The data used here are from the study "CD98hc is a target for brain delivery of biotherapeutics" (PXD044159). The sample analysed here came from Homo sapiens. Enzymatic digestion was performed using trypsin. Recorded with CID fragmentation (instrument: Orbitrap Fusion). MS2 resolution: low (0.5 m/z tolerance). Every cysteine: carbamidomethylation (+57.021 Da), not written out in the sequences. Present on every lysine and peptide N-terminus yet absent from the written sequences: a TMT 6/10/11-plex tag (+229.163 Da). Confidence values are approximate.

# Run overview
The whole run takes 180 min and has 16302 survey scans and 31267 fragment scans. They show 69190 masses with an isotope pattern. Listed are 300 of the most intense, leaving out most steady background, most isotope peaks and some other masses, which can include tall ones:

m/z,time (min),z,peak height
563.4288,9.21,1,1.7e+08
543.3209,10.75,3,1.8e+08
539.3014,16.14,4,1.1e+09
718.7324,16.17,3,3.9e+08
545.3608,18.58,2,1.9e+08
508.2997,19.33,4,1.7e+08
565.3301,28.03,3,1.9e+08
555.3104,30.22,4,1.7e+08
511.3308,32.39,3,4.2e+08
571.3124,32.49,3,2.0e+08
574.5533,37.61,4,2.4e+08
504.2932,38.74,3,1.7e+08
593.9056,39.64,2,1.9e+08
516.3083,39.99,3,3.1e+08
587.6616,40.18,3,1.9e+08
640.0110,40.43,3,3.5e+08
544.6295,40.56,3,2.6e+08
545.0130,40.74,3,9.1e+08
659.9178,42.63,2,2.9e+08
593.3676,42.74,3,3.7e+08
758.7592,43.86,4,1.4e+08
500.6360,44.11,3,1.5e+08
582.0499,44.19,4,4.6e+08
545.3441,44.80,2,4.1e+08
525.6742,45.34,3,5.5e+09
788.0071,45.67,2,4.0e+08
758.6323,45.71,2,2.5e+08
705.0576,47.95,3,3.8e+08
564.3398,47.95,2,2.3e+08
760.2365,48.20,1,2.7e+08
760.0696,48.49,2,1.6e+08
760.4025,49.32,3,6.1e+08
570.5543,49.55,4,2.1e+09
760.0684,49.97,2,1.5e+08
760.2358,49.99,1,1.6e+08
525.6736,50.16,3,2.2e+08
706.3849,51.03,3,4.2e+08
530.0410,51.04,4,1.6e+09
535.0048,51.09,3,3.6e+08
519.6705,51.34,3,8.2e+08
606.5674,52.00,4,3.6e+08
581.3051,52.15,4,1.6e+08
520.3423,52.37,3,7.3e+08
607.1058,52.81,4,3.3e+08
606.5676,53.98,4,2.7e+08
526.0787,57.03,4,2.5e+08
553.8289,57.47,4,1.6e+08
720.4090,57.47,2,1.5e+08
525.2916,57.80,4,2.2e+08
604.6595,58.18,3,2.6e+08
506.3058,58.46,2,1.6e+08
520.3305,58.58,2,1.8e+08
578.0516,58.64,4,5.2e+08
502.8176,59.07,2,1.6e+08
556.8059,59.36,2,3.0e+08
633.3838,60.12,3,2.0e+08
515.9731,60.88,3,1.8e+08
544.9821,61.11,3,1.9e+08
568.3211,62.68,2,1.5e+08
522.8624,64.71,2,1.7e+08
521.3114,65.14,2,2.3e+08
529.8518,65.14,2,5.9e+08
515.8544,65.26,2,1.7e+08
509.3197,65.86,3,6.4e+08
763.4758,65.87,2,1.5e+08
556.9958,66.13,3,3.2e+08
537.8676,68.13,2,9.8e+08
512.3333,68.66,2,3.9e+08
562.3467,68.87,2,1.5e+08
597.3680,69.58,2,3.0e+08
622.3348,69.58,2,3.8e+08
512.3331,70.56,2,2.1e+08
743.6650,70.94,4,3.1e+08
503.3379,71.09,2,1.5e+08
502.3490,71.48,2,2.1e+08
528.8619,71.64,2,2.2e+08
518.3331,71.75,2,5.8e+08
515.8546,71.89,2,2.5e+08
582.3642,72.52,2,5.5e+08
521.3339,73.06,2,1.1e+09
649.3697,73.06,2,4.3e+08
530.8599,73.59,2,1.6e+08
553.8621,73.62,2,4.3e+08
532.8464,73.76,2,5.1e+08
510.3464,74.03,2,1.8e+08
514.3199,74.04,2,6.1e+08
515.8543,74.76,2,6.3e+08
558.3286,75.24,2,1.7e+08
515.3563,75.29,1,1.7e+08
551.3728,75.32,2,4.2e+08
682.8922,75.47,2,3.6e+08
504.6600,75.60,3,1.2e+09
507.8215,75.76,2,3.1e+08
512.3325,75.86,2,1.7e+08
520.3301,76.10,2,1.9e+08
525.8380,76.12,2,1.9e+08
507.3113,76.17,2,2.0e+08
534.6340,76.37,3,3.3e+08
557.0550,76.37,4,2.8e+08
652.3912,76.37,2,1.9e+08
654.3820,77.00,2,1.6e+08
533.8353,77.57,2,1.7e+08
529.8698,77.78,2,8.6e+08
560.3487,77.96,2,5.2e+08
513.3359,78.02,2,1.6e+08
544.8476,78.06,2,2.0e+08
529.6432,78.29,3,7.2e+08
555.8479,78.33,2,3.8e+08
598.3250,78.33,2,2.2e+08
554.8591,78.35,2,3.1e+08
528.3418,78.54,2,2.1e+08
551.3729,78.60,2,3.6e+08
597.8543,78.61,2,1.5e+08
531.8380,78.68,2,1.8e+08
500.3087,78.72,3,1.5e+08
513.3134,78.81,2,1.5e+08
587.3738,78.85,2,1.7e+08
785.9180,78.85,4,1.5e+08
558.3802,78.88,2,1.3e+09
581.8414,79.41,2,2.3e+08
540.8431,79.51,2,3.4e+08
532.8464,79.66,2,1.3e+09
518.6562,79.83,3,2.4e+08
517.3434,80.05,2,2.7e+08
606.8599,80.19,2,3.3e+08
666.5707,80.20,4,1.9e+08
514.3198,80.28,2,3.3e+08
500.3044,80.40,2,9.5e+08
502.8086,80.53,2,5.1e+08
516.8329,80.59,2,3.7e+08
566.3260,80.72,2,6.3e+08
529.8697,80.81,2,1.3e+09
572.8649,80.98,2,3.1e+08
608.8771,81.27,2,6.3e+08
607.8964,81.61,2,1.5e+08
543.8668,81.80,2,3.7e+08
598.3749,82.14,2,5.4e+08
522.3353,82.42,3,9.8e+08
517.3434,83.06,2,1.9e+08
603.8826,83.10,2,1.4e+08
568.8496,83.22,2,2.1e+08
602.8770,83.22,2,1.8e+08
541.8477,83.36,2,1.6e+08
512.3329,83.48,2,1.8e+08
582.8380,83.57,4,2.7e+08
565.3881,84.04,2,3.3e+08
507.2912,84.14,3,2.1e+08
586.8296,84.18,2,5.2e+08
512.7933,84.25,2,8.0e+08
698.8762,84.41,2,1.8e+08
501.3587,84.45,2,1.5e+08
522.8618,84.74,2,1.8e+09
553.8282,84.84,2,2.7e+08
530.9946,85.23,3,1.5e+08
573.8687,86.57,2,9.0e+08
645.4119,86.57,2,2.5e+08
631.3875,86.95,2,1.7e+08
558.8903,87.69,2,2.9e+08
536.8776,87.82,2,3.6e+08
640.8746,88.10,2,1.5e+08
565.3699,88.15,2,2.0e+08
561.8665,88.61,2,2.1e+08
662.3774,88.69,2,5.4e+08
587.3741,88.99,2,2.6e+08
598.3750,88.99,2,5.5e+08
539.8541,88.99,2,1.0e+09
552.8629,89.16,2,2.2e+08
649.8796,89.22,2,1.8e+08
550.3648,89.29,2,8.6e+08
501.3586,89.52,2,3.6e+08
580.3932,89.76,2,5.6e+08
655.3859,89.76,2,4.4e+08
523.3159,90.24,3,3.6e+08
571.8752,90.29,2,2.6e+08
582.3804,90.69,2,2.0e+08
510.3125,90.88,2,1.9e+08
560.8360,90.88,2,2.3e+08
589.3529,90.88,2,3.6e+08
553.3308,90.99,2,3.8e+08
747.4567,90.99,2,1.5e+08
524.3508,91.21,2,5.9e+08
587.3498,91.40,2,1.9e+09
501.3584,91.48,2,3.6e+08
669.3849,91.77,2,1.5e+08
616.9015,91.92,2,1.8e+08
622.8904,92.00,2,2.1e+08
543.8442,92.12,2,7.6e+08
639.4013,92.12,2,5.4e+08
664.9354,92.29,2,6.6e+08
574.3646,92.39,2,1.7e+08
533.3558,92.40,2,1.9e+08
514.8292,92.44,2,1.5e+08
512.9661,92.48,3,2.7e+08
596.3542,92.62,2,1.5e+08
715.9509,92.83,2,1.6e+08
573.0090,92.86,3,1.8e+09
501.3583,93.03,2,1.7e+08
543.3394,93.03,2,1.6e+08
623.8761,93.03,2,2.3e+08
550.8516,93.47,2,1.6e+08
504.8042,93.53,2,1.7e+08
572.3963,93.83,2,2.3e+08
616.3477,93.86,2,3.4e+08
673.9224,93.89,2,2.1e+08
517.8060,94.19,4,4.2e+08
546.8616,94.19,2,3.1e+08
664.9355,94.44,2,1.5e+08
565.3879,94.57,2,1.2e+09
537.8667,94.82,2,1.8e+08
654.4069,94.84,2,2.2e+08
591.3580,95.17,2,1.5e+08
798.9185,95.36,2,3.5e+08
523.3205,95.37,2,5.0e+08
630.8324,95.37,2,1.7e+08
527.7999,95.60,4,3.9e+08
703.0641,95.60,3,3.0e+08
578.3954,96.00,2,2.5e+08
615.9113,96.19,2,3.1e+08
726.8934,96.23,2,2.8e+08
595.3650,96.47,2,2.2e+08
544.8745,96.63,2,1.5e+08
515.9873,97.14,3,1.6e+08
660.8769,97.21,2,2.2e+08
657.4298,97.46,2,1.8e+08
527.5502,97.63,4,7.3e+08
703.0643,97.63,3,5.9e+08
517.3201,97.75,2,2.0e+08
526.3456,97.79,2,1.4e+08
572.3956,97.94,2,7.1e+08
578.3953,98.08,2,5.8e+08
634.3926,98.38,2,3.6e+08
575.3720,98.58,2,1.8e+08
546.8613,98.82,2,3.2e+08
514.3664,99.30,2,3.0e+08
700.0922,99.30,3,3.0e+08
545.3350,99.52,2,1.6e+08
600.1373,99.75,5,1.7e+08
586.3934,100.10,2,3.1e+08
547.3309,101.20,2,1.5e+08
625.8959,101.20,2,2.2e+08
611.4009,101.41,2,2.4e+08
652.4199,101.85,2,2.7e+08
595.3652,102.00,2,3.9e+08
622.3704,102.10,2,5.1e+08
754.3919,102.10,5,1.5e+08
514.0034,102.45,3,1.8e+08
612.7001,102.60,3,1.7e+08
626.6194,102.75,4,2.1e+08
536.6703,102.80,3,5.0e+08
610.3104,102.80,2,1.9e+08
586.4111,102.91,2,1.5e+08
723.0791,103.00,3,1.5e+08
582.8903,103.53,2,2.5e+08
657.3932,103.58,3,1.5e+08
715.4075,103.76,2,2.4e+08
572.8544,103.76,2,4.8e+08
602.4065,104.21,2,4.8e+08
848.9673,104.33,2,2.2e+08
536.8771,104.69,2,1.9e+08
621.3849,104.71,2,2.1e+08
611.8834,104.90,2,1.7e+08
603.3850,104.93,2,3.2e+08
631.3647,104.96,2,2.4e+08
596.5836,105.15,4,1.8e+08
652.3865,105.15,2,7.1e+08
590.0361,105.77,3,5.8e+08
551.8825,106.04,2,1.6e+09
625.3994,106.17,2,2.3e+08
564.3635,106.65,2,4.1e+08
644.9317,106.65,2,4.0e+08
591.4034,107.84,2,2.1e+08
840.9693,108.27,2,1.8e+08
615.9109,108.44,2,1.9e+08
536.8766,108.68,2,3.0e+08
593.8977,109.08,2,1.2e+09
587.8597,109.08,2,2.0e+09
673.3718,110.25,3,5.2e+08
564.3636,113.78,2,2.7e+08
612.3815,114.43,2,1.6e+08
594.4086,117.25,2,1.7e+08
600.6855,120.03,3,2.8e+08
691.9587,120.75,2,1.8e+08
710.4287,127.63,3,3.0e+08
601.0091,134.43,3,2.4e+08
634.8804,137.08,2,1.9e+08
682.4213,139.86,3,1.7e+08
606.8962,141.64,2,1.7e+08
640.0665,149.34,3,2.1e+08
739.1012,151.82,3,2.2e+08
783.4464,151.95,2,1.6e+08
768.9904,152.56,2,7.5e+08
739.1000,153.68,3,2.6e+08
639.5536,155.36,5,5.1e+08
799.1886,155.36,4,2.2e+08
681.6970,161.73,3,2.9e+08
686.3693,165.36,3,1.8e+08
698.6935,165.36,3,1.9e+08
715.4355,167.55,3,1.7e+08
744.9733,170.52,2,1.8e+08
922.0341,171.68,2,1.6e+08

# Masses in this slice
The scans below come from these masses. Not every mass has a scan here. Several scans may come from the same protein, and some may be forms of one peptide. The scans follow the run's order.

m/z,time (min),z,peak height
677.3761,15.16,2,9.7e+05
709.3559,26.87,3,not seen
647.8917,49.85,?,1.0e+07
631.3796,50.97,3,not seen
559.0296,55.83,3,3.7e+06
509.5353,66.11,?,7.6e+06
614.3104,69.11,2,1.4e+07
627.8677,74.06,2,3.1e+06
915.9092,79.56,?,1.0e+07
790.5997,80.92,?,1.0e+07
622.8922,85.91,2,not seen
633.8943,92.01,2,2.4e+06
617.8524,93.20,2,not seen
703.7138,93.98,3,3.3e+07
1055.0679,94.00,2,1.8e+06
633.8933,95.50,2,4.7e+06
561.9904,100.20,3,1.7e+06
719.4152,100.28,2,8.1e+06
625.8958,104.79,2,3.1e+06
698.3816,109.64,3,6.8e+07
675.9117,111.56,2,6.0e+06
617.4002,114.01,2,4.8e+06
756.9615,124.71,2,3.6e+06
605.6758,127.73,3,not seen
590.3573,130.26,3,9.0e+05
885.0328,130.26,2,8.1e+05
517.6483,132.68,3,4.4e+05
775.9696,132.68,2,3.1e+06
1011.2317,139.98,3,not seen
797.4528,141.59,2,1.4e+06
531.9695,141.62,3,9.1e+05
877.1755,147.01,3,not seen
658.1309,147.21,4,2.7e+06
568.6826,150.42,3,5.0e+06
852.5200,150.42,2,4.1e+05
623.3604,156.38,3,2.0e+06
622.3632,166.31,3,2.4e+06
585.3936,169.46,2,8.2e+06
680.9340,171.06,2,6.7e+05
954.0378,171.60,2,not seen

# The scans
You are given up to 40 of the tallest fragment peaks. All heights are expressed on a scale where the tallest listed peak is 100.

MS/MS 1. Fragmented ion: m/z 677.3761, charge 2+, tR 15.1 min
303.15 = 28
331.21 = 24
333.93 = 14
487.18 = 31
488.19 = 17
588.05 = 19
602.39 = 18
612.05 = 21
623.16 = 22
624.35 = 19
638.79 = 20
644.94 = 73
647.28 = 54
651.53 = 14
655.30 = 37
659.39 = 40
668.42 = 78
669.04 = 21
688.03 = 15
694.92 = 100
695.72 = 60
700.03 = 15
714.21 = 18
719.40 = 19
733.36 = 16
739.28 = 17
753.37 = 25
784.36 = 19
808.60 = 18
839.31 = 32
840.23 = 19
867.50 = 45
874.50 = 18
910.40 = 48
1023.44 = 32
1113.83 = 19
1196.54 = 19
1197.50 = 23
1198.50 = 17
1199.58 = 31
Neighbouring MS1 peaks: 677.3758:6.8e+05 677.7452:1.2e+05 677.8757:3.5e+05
Fragment annotation: y4 at 487.18; y7 +SQH at 839.31; y8 +A at 910.40; y9 +I at 1023.44; b1 +T at 331.21; b4 +IAS at 602.39; b6 +QH at 867.50; a1 at 303.15; parent-18^2 at 668.42; y7 13C at 840.23
Candidate sequences:
* TIASQHPNTR (confident, 98%)
From: NADPH oxidase 2 (CYBB, P04839)

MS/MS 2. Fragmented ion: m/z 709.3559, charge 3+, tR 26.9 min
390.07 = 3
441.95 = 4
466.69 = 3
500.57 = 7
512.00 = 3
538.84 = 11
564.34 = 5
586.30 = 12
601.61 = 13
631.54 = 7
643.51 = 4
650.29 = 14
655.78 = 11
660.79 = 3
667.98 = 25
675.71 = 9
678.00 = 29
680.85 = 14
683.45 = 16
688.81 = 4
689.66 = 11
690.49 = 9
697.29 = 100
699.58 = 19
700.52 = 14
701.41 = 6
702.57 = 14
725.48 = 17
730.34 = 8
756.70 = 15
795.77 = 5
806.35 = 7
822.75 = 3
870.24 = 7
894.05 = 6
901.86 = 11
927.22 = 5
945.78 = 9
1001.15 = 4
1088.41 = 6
Fragment annotation: nothing assigned
Candidate sequences: no reliable match

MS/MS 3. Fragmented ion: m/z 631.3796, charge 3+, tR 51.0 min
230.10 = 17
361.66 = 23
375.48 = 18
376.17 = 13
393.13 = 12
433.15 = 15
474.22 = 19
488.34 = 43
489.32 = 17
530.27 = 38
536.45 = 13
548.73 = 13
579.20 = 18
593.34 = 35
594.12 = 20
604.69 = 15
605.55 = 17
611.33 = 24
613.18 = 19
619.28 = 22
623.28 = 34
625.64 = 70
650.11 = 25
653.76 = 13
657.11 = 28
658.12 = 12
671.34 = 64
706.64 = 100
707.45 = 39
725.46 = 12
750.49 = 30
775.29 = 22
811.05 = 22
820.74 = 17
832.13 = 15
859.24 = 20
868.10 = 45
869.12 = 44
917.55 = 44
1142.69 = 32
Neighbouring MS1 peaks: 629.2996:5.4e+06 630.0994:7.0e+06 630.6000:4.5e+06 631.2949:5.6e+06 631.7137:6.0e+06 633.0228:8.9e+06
Fragment annotation: y8 at 917.55; y10 +PQ at 1142.69; b1 +Y at 393.13; b4^2 +KPQ at 488.34; b6^2 +PL at 593.34; b7^2 +I at 650.11; b9^2 +NH at 775.29; b10^2 +A at 811.05; b2 or y11^2 at 750.49; parent-18^3 at 625.64
Candidate sequences:
* YKPQPLINHAPR (confident, 99%)
From: Cyclin-dependent kinase 17 (CDK17, Q00537)

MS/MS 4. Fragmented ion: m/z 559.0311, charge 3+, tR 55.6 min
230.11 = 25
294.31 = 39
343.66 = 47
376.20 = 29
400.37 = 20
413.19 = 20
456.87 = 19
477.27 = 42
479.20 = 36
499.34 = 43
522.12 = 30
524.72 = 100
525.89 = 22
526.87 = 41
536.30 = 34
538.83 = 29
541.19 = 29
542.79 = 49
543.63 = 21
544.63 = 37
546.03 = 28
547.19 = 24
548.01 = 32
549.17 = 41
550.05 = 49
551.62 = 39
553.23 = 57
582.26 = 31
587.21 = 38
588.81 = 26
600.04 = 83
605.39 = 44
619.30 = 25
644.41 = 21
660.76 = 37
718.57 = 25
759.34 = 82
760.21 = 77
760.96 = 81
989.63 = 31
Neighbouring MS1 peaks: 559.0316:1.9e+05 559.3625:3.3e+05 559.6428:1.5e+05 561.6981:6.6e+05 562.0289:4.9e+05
Fragment annotation: y1 +K at 376.20; y2 +T at 477.27; y3 +Q at 605.39; y4 +L at 718.57; y7 +PSS at 989.63; y8^2 +V at 544.63; b1^2 +K at 294.31; b2^2 +V at 343.66; b5^2 +PSS at 479.20; b7^2 +LQ at 600.04; parent-18^3 at 553.23
Candidate sequences:
* KVPSSLQTK (fairly confident, 90%)
From: Bridge-like lipid transfer protein family member 1 (BLTP1, Q2LD37)

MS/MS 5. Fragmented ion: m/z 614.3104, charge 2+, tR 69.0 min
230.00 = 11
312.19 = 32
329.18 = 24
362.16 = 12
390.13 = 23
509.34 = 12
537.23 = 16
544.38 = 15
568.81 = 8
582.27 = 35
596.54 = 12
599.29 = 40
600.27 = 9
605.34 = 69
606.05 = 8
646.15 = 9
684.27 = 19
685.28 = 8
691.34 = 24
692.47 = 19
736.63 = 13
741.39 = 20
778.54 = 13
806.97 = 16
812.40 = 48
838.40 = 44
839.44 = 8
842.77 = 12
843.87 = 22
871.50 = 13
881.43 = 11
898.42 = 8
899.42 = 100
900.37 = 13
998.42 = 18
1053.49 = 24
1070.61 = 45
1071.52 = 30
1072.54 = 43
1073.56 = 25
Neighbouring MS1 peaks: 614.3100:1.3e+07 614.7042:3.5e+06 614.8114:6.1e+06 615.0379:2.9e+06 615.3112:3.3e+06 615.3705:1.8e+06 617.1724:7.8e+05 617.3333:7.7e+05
Fragment annotation: y3 +PGR at 329.18; y6 +GAS at 544.38; y7 +F at 691.34; y8 +F at 838.40; b1 +C at 390.13; b2 +F at 537.23; b3 +F at 684.27; b4 +G at 741.39; b5 +A at 812.40; b6 +S at 899.42; b8 +PG at 1053.49; y3-17 at 312.19; b6-18 at 881.43; a1 at 362.16; a2 at 509.34; parent-18^2 at 605.34; b3 13C at 685.28; y8 13C at 839.44; b6 13C at 900.37
Candidate sequences:
* CFFGASPGR (confident, 99%)
From: Protein kinase C gamma type (PRKCG, P05129)

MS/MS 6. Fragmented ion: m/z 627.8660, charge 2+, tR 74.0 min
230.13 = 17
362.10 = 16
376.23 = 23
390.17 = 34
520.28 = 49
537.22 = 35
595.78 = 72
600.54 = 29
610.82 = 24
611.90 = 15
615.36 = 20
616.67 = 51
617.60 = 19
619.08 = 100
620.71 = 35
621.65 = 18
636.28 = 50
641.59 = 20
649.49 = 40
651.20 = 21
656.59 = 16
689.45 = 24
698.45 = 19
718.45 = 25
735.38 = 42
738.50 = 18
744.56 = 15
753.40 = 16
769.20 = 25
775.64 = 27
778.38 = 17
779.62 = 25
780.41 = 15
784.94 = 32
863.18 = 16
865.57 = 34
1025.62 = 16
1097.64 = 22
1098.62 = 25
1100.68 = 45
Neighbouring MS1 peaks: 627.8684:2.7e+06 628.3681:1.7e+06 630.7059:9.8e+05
Fragment annotation: y1 +K at 376.23; y3 +GS at 520.28; y5 +VV at 718.45; y6 +F at 865.57; b1 +C at 390.17; b2 +F at 537.22; b3 +V at 636.28; b4 +V at 735.38; a1 at 362.10; parent-18^2 at 619.08
Candidate sequences:
* CFVVGSK (confident, 99%)
From: Periodic tryptophan protein 2 homolog (PWP2, Q15269)

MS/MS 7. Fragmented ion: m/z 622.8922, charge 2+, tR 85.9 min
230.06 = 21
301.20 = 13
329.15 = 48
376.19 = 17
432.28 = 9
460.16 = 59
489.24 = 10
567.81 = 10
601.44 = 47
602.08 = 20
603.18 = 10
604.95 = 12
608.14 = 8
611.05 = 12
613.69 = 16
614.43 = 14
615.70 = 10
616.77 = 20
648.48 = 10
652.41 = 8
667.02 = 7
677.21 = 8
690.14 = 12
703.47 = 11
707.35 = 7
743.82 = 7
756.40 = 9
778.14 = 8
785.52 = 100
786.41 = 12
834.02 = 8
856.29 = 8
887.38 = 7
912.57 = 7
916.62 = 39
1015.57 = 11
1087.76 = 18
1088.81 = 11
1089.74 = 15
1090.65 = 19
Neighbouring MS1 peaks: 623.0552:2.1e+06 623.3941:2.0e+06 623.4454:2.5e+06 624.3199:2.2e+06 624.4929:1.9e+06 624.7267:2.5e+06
Fragment annotation: y1 +K at 376.19; y2 +L at 489.24; y5 +PAQ at 785.52; y6 +M at 916.62; b1 +V at 329.15; b2 +M at 460.16; b5 +PAQ at 756.40; a1 at 301.20; a2 at 432.28; parent-18^2 at 613.69; y5 13C at 786.41
Candidate sequences:
* VMPAQLK (doubtful, 30%)
From: 26S proteasome non-ATPase regulatory subunit 1 (PSMD1, Q99460), if the peptide is right

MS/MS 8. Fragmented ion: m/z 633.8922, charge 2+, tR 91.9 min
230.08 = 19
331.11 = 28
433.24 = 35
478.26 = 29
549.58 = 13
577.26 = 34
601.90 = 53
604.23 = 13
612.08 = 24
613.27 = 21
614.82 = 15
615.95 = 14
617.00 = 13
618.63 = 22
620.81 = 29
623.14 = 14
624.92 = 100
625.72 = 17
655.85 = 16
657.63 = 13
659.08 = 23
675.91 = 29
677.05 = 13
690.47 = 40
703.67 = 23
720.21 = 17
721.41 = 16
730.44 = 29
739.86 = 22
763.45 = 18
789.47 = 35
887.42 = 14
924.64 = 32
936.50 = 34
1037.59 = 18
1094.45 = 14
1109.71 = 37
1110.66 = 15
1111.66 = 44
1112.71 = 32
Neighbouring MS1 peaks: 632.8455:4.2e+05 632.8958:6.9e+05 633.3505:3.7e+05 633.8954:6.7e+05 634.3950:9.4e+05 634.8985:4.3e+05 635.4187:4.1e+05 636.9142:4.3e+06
Fragment annotation: y2 +GK at 433.24; y5 +GSL at 690.47; y6 +V at 789.47; y7 +F at 936.50; b1 +T at 331.11; b2 +F at 478.26; b3 +V at 577.26; parent-18^2 at 624.92
Candidate sequences:
* TFVGSLGK (fairly confident, 95%)
From: Zinc finger protein 770 (ZNF770, Q6IQ21)

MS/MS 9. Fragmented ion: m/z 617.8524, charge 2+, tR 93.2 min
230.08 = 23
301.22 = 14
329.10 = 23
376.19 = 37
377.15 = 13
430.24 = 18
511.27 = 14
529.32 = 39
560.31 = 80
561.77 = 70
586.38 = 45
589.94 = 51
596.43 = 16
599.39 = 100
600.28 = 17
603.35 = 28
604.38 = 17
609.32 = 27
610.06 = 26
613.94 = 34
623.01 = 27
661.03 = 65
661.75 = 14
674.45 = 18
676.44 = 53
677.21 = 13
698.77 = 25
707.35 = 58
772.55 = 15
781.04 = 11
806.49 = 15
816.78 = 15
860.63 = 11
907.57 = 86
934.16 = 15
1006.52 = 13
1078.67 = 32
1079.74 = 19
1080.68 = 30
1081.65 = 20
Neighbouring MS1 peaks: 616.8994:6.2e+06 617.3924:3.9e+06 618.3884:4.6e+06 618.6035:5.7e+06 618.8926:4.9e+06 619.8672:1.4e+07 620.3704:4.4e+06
Fragment annotation: nothing assigned
Candidate sequences: no reliable match

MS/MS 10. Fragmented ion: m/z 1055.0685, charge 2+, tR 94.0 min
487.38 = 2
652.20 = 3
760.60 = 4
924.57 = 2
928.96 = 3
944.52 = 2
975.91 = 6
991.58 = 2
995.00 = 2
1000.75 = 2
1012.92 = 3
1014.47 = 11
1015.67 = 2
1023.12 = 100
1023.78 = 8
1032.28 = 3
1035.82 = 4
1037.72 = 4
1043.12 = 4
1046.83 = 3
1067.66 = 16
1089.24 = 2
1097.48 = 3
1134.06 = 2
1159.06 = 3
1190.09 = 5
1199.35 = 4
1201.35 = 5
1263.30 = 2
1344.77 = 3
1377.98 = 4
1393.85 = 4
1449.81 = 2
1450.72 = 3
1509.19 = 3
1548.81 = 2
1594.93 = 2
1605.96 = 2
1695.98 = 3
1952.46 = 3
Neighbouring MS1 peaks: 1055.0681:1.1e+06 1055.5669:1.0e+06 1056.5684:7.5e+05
Fragment annotation: y9 at 1344.77; y11 +HL at 1594.93; y12 +T at 1695.98; b11 at 1548.81; b12 +G at 1605.96
Candidate sequences:
* AITHLNNNFM(ox)FGQK (fairly confident, 90%)
From: Heterogeneous nuclear ribonucleoprotein L (HNRNPL, P14866)

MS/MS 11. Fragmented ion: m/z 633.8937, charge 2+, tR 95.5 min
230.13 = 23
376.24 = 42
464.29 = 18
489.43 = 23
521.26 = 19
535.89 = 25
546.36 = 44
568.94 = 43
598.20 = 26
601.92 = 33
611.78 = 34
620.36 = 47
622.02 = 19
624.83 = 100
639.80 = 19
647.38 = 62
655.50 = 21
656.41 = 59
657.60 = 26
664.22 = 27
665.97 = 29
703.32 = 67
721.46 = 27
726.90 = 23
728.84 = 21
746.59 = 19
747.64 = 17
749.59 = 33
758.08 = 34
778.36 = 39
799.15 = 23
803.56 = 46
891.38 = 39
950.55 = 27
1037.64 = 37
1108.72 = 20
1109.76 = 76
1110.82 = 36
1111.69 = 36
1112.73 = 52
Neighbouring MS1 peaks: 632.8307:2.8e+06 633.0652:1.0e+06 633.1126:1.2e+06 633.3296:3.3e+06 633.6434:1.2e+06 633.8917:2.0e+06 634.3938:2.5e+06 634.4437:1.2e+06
Fragment annotation: y1 +K at 376.24; y2 +I at 489.43; y3 +G at 546.36; y5 +SL at 746.59; b2 +YQ at 521.26; b4 +SL at 721.46; b5 +G at 778.36; b6 +I at 891.38; b4-18 at 703.32; parent-18^2 at 624.83
Candidate sequences:
* YQSLGIK (tentative, 55%)

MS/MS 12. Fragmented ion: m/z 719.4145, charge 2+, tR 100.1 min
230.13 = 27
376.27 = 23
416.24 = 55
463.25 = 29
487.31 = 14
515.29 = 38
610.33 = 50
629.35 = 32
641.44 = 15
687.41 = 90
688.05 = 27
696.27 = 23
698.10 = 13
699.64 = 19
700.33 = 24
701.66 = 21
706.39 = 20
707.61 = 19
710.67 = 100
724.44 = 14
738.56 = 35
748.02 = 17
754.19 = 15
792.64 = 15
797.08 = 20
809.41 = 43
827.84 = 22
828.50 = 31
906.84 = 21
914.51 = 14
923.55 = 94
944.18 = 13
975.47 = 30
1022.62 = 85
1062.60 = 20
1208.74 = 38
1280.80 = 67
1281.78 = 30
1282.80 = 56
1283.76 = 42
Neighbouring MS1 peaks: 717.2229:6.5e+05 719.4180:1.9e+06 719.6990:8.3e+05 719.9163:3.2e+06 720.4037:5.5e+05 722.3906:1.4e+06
Fragment annotation: y1 +K at 376.27; y2 +S at 463.25; y3 +F at 610.33; y4 +Q at 738.56; y5 +A at 809.41; y6 +N at 923.55; y7 +V at 1022.62; b1 +W at 416.24; b2 +V at 515.29; b3 +N at 629.35; b4 +A at 700.33; b5 +Q at 828.50; b6 +F at 975.47; b7 +S at 1062.60; a2 at 487.31; parent-18^2 at 710.67
Candidate sequences:
* WVNAQFSK (confident, 99%)
From: Dystrophin (DMD, P11532)

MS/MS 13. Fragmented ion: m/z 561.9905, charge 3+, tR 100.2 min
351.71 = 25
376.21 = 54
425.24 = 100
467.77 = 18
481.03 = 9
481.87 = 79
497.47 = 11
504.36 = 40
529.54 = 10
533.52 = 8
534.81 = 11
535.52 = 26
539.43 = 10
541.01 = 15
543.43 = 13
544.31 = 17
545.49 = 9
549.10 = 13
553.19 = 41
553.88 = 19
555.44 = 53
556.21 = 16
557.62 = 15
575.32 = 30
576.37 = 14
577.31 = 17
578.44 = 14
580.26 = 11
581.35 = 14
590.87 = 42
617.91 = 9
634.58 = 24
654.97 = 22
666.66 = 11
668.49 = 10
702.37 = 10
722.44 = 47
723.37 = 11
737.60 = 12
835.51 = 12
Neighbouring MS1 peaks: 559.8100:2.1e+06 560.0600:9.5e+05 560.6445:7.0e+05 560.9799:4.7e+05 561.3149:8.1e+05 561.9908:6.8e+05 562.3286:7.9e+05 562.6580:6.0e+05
Fragment annotation: y1 +K at 376.21; y2 +Q at 504.36; y3 +A at 575.32; y4 +F at 722.44; y5 +I at 835.51; b4 at 702.37; b4^2 at 351.71; b5^2 +F at 425.24; b6^2 +I at 481.87; b7^2 +F at 555.44; b8^2 +A at 590.87; b9^2 +Q at 654.97; y3 13C at 576.37; y4 13C at 723.37
Candidate sequences:
* ATYHFIFAQK (confident, 99%)
From: Bridge-like lipid transfer protein family member 1 (BLTP1, Q2LD37)

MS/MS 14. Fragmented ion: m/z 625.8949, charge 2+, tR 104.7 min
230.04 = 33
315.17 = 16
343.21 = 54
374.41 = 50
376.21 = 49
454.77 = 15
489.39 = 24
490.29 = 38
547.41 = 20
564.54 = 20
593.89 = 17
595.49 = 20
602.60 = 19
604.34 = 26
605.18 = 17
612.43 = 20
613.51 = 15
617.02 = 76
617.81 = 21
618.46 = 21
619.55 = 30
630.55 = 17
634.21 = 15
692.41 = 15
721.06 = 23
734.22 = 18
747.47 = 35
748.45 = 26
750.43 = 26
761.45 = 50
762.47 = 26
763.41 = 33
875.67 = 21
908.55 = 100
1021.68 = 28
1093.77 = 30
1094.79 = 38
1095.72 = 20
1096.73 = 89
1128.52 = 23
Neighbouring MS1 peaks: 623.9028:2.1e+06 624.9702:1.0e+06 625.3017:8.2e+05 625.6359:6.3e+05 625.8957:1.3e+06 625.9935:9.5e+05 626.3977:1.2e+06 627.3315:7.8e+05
Fragment annotation: y1 +K at 376.21; y2 +L at 489.39; y5 +GSQ at 761.45; y6 +F at 908.55; y6^2 at 454.77; b1 +L at 343.21; b2 +F at 490.29; b3 +G at 547.41; b5 +SQ at 762.47; a1 at 315.17; parent-18^2 at 617.02
Candidate sequences:
* LFGSQLK (tentative, 50%)
* IFGSQIK (tentative, 50%)
I/L variants: identical fragment masses.
From: Bromodomain-containing protein 8 (BRD8, Q9H0E9) (or a close relative)

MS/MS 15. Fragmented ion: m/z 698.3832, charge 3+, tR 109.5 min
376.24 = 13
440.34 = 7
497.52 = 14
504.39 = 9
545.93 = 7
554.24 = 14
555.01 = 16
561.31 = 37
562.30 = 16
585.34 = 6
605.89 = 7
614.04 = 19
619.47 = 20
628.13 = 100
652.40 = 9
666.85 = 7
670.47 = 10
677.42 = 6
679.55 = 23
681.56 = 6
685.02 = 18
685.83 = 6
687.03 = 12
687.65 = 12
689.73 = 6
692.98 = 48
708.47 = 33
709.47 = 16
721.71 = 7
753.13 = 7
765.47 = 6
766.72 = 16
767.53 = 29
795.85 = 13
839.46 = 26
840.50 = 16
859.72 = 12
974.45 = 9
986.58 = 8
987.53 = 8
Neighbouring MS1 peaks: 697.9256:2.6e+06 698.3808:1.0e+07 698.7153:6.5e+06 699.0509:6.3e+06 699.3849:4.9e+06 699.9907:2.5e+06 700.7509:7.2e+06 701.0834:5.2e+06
Fragment annotation: y1 +K at 376.24; y2 +Q at 504.39; y3 +G at 561.31; y4 +F at 708.47; y5 +M at 839.46; y6 +F at 986.58; b4 at 652.40; b5 +L at 765.47; b6^2 +N at 440.34; b7^2 +N at 497.52; b8^2 +N at 554.24; b9^2 +F at 628.13; b12^2 +MFG at 795.85; b13^2 +Q at 859.72; y3 13C at 562.30; y4 13C at 709.47
Candidate sequences:
* AITHLNNNFMFGQK (confident, 99%)
From: Heterogeneous nuclear ribonucleoprotein L (HNRNPL, P14866)

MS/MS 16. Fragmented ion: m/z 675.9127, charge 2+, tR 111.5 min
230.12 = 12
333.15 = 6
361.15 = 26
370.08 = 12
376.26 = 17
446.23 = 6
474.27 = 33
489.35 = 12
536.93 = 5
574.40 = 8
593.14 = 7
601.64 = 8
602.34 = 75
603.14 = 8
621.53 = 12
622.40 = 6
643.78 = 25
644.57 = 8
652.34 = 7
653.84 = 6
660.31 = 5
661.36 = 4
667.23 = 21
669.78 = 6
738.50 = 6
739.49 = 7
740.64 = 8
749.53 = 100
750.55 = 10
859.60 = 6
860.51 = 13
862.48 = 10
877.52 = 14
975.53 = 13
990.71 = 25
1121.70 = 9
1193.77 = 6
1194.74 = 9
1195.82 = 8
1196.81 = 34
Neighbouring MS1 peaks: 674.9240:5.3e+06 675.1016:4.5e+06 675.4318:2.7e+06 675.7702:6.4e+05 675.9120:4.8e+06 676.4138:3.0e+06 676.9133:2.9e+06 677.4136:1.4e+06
Fragment annotation: y1 +K at 376.26; y2 +L at 489.35; y3 +Y at 652.34; y4 +P at 749.53; y5 +Q at 877.52; y6 +L at 990.71; b1 +M at 361.15; b2 +L at 474.27; b3 +Q at 602.34; b5 +PY at 862.48; b6 +L at 975.53; y5-18 at 859.60; y5-17 at 860.51; a1 at 333.15; a2 at 446.23; a3 at 574.40; parent-18^2 at 667.23; y4 13C at 750.55
Candidate sequences:
* MLQPYLK (confident, 99%)
From: Phytanoyl-CoA hydroxylase-interacting protein (PHYHIP, Q92561)

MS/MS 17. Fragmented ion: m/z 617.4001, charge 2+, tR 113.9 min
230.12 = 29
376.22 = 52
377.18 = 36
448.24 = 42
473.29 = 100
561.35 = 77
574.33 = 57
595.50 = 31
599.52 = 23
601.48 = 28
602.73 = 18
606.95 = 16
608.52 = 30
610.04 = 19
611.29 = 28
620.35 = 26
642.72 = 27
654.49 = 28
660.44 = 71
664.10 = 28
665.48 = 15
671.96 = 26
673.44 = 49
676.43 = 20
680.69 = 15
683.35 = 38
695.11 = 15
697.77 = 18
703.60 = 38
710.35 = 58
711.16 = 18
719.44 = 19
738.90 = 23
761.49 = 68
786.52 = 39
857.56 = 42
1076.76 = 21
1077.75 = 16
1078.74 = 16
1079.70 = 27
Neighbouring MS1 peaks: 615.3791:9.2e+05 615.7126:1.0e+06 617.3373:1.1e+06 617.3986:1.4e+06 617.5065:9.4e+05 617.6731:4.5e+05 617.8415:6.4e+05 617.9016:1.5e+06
Fragment annotation: y1 +K at 376.22; y2 +P at 473.29; y3 +T at 574.33; y4 +V at 673.44; y5 +L at 786.52; y6 +A at 857.56; b2 +FA at 448.24; b3 +L at 561.35; b4 +V at 660.44; b5 +T at 761.49; parent-18^2 at 608.52
Candidate sequences:
* FALVTPK (confident, 99%)
From: E3 SUMO-protein ligase RanBP2 (RANBP2, P49792)

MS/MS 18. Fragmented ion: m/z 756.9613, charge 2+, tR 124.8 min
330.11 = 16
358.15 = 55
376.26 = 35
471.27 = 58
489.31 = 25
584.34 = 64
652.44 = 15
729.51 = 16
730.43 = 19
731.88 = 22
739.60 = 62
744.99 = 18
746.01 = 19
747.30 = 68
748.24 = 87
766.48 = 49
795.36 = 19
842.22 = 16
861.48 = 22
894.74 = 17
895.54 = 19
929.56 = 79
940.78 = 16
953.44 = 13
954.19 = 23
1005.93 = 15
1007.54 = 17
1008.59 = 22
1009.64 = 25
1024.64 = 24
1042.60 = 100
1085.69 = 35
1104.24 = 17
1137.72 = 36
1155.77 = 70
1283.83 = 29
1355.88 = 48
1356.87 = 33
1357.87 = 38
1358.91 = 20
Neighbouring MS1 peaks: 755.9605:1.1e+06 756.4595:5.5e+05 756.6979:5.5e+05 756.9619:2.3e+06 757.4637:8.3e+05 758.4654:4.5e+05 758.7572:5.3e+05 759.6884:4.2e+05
Fragment annotation: y1 +K at 376.26; y2 +L at 489.31; y3 +Y at 652.44; y4 +N at 766.48; y5 +Y at 929.56; y6 +L at 1042.60; y7 +I at 1155.77; b1 +Q at 358.15; b2 +I at 471.27; b3 +L at 584.34; b5 +YN at 861.48; b6 +Y at 1024.64; b7 +L at 1137.72; b4-18 at 729.51; b4-17 at 730.43; b6-17 at 1007.54; a1 at 330.11; parent-18^2 at 748.24
Candidate sequences:
* QILYNYLK (confident, 99%)
From: Cingulin-like protein 1 (CGNL1, Q0VF96)

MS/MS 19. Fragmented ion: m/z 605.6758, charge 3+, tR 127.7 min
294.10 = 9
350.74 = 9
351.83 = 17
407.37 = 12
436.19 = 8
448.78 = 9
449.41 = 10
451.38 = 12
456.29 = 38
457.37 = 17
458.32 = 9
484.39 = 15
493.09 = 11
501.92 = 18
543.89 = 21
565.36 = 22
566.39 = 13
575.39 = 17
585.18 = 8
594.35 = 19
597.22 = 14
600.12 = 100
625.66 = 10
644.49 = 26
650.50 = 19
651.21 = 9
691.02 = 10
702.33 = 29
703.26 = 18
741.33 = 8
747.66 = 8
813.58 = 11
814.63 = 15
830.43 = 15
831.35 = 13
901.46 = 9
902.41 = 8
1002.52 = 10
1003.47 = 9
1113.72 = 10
Fragment annotation: y3 +NFR at 436.19; y4 +E at 565.36; y5 +H at 702.33; y5^2 at 351.83; y6 +Q at 830.43; y7 +A at 901.46; y7^2 at 451.38; y8 +T at 1002.52; y8^2 at 501.92; b2 +LL at 456.29; b5 +FPL at 813.58; b8 +TAQ at 1113.72; b11^2 +HEN at 747.66; b6-18^2 at 448.78; b7-18^2 at 484.39; a3 at 575.39; parent-18^3 at 600.12
Candidate sequences:
* LLFPLTAQHENFR (confident, 99%)
From: Ubiquitin carboxyl-terminal hydrolase isozyme L1 (UCHL1, P09936)

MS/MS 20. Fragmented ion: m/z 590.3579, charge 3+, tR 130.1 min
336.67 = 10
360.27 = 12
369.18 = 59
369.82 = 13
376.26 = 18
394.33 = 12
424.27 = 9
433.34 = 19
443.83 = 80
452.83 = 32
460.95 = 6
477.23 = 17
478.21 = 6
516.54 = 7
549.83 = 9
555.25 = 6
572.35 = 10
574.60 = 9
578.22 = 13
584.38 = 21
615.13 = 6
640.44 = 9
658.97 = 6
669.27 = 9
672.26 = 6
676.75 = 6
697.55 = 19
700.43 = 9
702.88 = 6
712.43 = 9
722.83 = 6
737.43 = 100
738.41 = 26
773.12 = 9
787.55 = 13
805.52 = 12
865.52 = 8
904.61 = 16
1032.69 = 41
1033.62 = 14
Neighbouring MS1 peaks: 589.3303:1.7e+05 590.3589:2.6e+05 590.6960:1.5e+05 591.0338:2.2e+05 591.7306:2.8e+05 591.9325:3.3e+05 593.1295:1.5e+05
Fragment annotation: y1 +K at 376.26; y2 +T at 477.23; y3 +Y at 640.44; y4 +P at 737.43; y4^2 at 369.18; y5 +Q at 865.52; y5^2 at 433.34; b5 at 805.52; b6 +V at 904.61; b6^2 at 452.83; b7 +Q at 1032.69; b10^2 +PYT at 697.55; b4-18 at 700.43; b5-18 at 787.55; b5-18^2 at 394.33; b6-18^2 at 443.83; y5-18^2 or b2-18 at 424.27; parent-18^3 at 584.38; y2 13C at 478.21; y4 13C at 738.41; b7 13C at 1033.62
Candidate sequences:
* VLIYSVQPYTK (confident, 99%)
From: Signal transducer and activator of transcription 2 (STAT2, P52630)

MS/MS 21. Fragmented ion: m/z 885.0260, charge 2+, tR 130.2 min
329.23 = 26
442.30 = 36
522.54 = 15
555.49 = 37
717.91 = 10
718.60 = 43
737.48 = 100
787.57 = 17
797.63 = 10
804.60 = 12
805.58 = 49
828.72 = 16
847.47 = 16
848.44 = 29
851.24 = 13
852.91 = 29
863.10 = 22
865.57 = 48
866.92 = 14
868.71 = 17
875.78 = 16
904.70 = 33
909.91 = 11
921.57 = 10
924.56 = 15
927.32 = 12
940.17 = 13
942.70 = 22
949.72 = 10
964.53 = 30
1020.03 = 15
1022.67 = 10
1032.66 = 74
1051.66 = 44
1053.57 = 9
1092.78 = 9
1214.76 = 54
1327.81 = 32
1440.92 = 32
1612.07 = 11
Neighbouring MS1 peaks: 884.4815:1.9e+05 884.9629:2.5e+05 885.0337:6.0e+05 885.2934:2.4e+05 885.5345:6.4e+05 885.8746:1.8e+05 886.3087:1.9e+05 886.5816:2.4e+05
The same neutral mass as scan 20, in a different charge state and at about the same time. The peaks in common include scan 20's b5, b6, b7, y4 and y5.
Fragment annotation: y4 at 737.48; y5 +Q at 865.57; y6 +V at 964.53; y7 +S at 1051.66; y8 +Y at 1214.76; y9 +I at 1327.81; y10 +L at 1440.92; b1 +V at 329.23; b2 +L at 442.30; b3 +I at 555.49; b4 +Y at 718.60; b5 +S at 805.58; b6 +V at 904.70; b7 +Q at 1032.66; y5-18 at 847.47; y5-17 at 848.44; b5-18 at 787.57
Candidate sequences:
* VLIYSVQPYTK (fairly confident, 90%)
From: Signal transducer and activator of transcription 2 (STAT2, P52630)

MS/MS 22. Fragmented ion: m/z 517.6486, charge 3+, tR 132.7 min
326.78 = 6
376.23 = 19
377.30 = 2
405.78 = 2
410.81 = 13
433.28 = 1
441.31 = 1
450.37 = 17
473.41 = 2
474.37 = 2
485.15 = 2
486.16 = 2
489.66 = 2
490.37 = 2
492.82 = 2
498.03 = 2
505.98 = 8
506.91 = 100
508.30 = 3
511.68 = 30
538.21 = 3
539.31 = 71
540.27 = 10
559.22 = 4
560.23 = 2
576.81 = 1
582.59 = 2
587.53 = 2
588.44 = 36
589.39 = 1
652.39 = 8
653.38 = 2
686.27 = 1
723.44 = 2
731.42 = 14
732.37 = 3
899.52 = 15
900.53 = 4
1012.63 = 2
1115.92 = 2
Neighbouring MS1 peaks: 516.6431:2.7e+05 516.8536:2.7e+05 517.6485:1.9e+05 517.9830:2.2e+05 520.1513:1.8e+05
Fragment annotation: y1 +K at 376.23; y2 +Y at 539.31; y3 +I at 652.39; y3^2 at 326.78; y5^2 +PA at 410.81; b3 +LFP at 587.53; b5 +GS at 731.42; b7 +PA at 899.52; b7^2 at 450.37; b8 +I at 1012.63; b8^2 at 506.91; b9^2 +Y at 588.44; b8-18^2 at 498.03; parent-18^3 at 511.68; y1 13C at 377.30; y2 13C at 540.27; y3 13C at 653.38; b5 13C at 732.37; b7 13C at 900.53
Candidate sequences:
* LFPGSPAIYK (confident, 99%)
From: E3 SUMO-protein ligase RanBP2 (RANBP2, P49792) (or a close relative)

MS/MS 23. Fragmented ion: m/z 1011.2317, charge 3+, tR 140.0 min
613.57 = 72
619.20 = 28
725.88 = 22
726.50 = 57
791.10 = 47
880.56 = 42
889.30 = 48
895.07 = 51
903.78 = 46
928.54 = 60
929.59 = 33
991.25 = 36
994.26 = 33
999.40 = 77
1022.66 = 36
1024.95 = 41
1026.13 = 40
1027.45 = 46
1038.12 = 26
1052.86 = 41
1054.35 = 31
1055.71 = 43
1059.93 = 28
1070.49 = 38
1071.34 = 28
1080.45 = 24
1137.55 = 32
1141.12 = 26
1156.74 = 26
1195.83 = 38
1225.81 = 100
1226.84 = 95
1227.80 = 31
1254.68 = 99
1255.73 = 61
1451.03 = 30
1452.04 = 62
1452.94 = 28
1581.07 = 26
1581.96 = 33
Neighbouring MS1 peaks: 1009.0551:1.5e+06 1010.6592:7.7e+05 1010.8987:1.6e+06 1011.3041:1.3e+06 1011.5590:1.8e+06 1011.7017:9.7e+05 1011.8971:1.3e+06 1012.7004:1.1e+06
Fragment annotation: nothing assigned
Candidate sequences: no confident match

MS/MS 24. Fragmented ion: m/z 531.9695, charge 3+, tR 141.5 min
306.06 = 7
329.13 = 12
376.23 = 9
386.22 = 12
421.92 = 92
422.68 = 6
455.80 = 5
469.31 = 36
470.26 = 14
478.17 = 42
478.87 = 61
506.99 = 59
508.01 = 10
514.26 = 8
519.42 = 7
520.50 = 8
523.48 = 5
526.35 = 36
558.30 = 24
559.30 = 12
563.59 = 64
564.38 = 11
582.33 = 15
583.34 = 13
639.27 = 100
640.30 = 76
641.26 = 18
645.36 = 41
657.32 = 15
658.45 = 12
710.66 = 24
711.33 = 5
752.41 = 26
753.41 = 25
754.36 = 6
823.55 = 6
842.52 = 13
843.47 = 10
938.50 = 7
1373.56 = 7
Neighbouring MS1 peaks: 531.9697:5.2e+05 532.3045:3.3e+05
Fragment annotation: y2 +MR at 306.06; y4 +LY at 582.33; y6 +IG at 752.41; y7 +A at 823.55; b4 at 558.30; b5 +V at 657.32; b5^2 at 329.13; b6^2 +N at 386.22; b7 +A at 842.52; b7^2 at 421.92; b8^2 +I at 478.17; b9^2 +G at 506.99; b10^2 +L at 563.59; b11^2 +Y at 645.36; b12^2 +M at 710.66; b8-17 at 938.50; y3 or y8^2 at 469.31; y5 or y12^2 at 639.27; parent-18^3 at 526.35; b4 13C at 559.30
Candidate sequences:
* SAAVVNAIGLYMR (confident, 99%)
From: Rho guanine nucleotide exchange factor 1 (ARHGEF1, Q92888)

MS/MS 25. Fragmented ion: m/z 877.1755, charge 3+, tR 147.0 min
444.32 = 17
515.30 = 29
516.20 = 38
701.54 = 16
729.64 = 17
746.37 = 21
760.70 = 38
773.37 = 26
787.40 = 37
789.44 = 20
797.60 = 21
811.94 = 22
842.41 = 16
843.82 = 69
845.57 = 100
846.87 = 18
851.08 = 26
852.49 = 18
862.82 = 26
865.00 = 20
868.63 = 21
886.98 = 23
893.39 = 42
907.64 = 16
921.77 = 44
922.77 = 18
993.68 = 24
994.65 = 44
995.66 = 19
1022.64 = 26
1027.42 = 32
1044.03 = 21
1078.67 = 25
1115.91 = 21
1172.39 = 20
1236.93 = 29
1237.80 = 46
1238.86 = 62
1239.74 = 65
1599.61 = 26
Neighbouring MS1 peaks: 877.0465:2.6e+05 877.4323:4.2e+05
Fragment annotation: y7 at 845.57; y13^2 at 729.64; y21^2 at 1172.39; b6 at 862.82; b13^2 at 787.40; b14^2 +L at 843.82; b15^2 +V at 893.39; b16^2 +G at 921.77; b18^2 +PN at 1027.42; y15-18^2 at 797.60; b8 or y20^2 at 1115.91
Candidate sequences:
* GLTFTLRPGEVTALVGPNGSGK (fairly confident, 90%)
From: Antigen peptide transporter 1 (TAP1, Q03518) (or a close relative)

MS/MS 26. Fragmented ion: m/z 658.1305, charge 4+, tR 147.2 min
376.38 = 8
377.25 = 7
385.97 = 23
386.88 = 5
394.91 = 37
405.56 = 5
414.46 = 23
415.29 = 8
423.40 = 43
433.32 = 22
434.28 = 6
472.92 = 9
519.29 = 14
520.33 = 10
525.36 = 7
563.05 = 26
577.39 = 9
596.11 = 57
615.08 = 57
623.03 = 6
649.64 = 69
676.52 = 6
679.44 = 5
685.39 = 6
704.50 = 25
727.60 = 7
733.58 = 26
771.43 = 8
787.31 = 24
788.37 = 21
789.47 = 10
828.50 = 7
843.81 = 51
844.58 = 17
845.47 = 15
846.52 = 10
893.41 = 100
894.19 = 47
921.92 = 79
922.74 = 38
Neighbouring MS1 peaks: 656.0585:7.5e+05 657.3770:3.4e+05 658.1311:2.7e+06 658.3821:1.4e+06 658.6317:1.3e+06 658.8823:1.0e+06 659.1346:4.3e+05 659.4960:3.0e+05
Same neutral mass as scan 25, in a different charge state and at about the same time. Shared peaks include that scan's b13^2, b14^2, b15^2, b16^2 and y7.
Fragment annotation: y1 +K at 376.38; y2 +G at 433.32; y3 +S at 520.33; y4 +G at 577.39; y6^2 +PN at 394.91; y7 +G at 845.47; y7^2 at 423.40; y8^2 +V at 472.92; b13^2 at 787.31; b14^2 +L at 843.81; b15^2 +V at 893.41; b16^2 +G at 921.92; y6-17 at 771.43; y7-17 at 828.50; y2 13C at 434.28; y7 13C at 846.52
Candidate sequences:
* GLTFTLRPGEVTALVGPNGSGK (fairly confident, 90%)
From: Antigen peptide transporter 1 (TAP1, Q03518) (or a close relative)

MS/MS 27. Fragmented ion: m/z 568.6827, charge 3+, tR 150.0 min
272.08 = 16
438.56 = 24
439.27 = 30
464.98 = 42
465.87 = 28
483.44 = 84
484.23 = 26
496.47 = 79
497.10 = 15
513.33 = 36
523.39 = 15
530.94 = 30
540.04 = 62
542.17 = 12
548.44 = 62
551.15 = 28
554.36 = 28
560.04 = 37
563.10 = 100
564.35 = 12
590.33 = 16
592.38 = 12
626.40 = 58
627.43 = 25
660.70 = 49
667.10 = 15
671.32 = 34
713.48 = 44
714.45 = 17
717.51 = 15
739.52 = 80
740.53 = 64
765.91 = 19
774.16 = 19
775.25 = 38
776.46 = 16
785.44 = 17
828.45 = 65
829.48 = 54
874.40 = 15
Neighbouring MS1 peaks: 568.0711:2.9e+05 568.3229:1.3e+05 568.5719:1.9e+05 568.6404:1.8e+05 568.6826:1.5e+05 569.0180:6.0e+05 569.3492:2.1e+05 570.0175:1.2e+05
Fragment annotation: y2 +PR at 272.08; y6 at 713.48; y7 +D at 828.45; y8^2 +H at 483.44; b5 at 739.52; b6^2 +H at 439.27; b7^2 +D at 496.47; b10^2 +SIQ at 660.70; b12^2 +IP at 765.91; y4 or b3 at 513.33; b8-18^2 or y9-18^2 at 530.94; y9^2 or b8^2 at 540.04; y5 or b4 at 626.40; y6 13C at 714.45
Candidate sequences:
* LGLLLHDSIQIPR (confident, 99%)
From: Dystrophin (DMD, P11532)

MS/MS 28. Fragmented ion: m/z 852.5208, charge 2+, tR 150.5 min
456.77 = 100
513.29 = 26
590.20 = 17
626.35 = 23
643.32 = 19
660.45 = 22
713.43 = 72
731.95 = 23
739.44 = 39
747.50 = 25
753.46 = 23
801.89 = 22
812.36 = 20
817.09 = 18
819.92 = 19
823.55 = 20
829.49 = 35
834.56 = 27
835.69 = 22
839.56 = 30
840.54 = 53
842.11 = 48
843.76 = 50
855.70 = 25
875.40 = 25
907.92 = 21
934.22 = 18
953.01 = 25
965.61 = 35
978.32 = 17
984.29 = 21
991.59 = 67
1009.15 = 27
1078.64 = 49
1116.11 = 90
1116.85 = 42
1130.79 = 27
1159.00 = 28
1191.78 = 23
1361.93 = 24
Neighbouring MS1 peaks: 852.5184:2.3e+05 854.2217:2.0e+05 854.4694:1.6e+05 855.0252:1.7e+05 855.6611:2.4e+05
Same neutral mass as scan 27, in a different charge state. Recurring here: scan 27's b5, b10^2 and y6.
Fragment annotation: y6 at 713.43; y8 +HD at 965.61; y9 +L at 1078.64; y12 +GLL at 1361.93; b5 at 739.44; b7 +HD at 991.59; b10^2 +SIQ at 660.45; y4 or b3 at 513.29; y5 or b4 at 626.35; b9 or y10 at 1191.78; parent-18^2 at 843.76
Candidate sequences:
* LGLLLHDSIQIPR (confident, 99%)
From: Dystrophin (DMD, P11532)

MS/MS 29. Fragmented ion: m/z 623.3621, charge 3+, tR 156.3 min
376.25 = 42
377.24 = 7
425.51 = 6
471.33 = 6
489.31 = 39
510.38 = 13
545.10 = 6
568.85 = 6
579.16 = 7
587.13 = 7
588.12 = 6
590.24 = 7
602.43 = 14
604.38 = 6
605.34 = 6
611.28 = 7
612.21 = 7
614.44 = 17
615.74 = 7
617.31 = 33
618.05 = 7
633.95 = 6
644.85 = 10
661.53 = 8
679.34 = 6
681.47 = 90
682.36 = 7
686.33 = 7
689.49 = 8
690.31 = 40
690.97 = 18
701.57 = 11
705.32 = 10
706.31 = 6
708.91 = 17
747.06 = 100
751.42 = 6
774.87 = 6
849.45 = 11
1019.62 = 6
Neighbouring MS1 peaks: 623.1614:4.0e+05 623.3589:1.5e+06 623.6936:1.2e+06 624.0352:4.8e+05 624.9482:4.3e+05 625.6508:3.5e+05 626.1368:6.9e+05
Fragment annotation: y1 +K at 376.25; y2 +L at 489.31; y3 +L at 602.43; y4 +S at 689.49; b5 at 679.34; b10^2 at 590.24; b11^2 +S at 633.95; b12^2 +L at 690.31; b13^2 +L at 747.06; y2-18 at 471.33; b12-18^2 at 681.47; b9^2 or y7^2 at 510.38; y5 or b7 at 849.45; parent-18^3 at 617.31; y1 13C at 377.24
Candidate sequences:
* SGAAYIGGICSLLK (confident, 99%)
From: Disintegrin and metalloproteinase domain-containing protein 22 (ADAM22, Q9P0K1)

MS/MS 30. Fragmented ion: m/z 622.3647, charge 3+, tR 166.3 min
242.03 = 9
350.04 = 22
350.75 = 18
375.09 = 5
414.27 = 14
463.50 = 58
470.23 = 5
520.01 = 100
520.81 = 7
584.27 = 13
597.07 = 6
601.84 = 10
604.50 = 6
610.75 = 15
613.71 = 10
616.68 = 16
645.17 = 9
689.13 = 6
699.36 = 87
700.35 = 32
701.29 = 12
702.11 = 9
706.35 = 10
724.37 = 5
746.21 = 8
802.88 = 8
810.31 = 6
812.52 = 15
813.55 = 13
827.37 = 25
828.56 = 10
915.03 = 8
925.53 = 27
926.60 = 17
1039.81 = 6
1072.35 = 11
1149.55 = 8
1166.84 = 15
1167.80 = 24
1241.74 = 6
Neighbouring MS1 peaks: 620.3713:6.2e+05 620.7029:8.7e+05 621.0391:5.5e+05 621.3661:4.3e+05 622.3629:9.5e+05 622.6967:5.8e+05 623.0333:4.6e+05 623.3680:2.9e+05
Fragment annotation: y6 at 699.36; y7 +Q at 827.37; y7^2 at 414.27; b5 at 812.52; b6 +I at 925.53; b6^2 at 463.50; b7^2 +L at 520.01; b8 +Q at 1166.84; y7-17 at 810.31; b3 or y5-18 at 584.27; parent-18^3 at 616.68; y6 13C at 700.35; y7 13C at 828.56; b6 13C at 926.60
Candidate sequences:
* QLLLDILQPQQNGR (fairly confident, 90%)
From: Phosphorylase b kinase regulatory subunit beta (PHKB, Q93100)

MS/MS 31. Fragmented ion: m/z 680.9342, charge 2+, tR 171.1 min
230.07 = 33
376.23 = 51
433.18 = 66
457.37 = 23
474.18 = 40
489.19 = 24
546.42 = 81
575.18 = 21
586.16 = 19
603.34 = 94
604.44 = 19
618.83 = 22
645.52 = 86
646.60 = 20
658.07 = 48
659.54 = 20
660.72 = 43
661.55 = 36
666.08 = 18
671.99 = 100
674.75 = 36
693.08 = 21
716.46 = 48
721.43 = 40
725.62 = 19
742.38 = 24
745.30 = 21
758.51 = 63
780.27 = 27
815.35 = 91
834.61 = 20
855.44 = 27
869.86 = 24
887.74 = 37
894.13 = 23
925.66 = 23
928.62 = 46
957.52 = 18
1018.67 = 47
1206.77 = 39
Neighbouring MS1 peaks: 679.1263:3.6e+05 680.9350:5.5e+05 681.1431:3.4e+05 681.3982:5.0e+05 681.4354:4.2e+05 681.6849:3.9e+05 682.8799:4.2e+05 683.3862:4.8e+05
Fragment annotation: y1 +K at 376.23; y2 +G at 433.18; y3 +L at 546.42; y4 +V at 645.52; y5 +L at 758.51; y6 +E at 887.74; y7 +M at 1018.67; b2 +IM at 474.18; b3 +E at 603.34; b4 +L at 716.46; b6 +VL at 928.62; parent-18^2 at 671.99; b3 13C at 604.44; y4 13C at 646.60
Candidate sequences:
* IMELVLGK (confident, 99%)
From: PR domain zinc finger protein 15 (PRDM15, P57071)

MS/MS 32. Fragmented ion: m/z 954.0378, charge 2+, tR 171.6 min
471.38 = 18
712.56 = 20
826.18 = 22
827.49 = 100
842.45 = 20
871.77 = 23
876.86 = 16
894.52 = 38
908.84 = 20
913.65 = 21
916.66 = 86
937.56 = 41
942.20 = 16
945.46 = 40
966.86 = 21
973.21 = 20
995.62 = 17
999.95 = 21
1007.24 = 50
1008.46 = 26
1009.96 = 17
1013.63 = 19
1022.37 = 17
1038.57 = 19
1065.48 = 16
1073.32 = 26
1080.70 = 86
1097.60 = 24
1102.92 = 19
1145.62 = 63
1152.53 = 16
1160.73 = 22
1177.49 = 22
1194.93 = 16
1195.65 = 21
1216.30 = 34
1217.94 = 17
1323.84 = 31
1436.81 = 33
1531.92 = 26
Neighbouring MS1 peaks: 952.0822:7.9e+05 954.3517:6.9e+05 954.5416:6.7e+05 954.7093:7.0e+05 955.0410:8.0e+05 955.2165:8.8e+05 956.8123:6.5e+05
Fragment annotation: y6 at 894.52; y7 +W at 1080.70; y8 +D at 1195.65; y9 +Q at 1323.84; y10 +I at 1436.81; b2 +IQ at 471.38; b4 +IQ at 712.56; b5 +D at 827.49; b6 +W at 1013.63; b7 +F at 1160.73; b11 at 1531.92; b6-18 at 995.62; parent-18^2 at 945.46
Candidate sequences:
* IQIQDWFSNGIK (confident, 99%)
From: E3 ubiquitin-protein ligase MYCBP2 (MYCBP2, O75592)

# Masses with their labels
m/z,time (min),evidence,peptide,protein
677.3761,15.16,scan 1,TIASQHPNTR,CYBB
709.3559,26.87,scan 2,unknown,-
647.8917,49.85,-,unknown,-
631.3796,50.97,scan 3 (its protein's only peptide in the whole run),YKPQPLINHAPR,CDK17 (rests on one peptide)
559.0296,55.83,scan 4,KVPSSLQTK,BLTP1
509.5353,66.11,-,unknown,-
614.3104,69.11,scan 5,CFFGASPGR,PRKCG
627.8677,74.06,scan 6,CFVVGSK,PWP2
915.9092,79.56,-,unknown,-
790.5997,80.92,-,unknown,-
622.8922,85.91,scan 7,VMPAQLK (only a guess),"PSMD1, if the peptide is right"
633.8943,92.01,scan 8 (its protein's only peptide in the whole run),TFVGSLGK,ZNF770 (rests on one peptide)
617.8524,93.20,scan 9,unknown,-
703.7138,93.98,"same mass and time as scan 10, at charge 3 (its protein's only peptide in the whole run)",AITHLNNNFM(ox)FGQK,HNRNPL (rests on one peptide)
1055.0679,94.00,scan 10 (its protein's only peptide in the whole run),AITHLNNNFM(ox)FGQK,HNRNPL (rests on one peptide)
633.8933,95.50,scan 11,YQSLGIK (uncertain),-
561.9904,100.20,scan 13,ATYHFIFAQK,BLTP1
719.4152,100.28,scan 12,WVNAQFSK,DMD
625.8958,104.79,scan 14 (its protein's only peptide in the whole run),LFGSQLK (I or L uncertain),BRD8 (or a close relative) (rests on one peptide)
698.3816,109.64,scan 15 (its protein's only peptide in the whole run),AITHLNNNFMFGQK,HNRNPL (rests on one peptide)
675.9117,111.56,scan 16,MLQPYLK,PHYHIP
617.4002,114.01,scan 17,FALVTPK,RANBP2
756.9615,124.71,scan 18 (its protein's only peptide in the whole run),QILYNYLK,CGNL1 (rests on one peptide)
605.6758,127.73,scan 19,LLFPLTAQHENFR,UCHL1
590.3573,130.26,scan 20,VLIYSVQPYTK,STAT2
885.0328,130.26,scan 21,VLIYSVQPYTK,STAT2
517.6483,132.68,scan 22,LFPGSPAIYK,RANBP2 (or a close relative)
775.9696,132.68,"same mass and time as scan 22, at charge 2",LFPGSPAIYK,RANBP2 (or a close relative)
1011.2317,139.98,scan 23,unknown,-
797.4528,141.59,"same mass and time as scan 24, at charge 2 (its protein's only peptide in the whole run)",SAAVVNAIGLYMR,ARHGEF1 (rests on one peptide)
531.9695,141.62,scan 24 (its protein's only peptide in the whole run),SAAVVNAIGLYMR,ARHGEF1 (rests on one peptide)
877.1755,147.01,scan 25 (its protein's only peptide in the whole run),GLTFTLRPGEVTALVGPNGSGK,TAP1 (or a close relative) (rests on one peptide)
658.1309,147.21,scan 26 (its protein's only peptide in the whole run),GLTFTLRPGEVTALVGPNGSGK,TAP1 (or a close relative) (rests on one peptide)
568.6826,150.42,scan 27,LGLLLHDSIQIPR,DMD
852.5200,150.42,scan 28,LGLLLHDSIQIPR,DMD
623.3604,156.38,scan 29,SGAAYIGGICSLLK,ADAM22
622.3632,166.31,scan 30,QLLLDILQPQQNGR,PHKB
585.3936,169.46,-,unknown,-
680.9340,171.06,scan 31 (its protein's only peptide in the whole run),IMELVLGK,PRDM15 (rests on one peptide)
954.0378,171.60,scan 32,IQIQDWFSNGIK,MYCBP2

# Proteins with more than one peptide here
- Scans 4 and 13: 2 peptides of Bridge-like lipid transfer protein family member 1 (BLTP1, Q2LD37). These scans cover residues 486-495 and 3857-3865 of its 5005 residues.
- Scans 12, 27 and 28: 2 peptides of Dystrophin (DMD, P11532). These scans cover residues 24-31 and 3234-3246 of its 3685 residues.
- Scans 17 and 22: 2 peptides of E3 SUMO-protein ligase RanBP2 (RANBP2, P49792). These scans cover residues 124-133 and 1408-1414 of its 3224 residues. 1 of the peptides could also come from a close relative.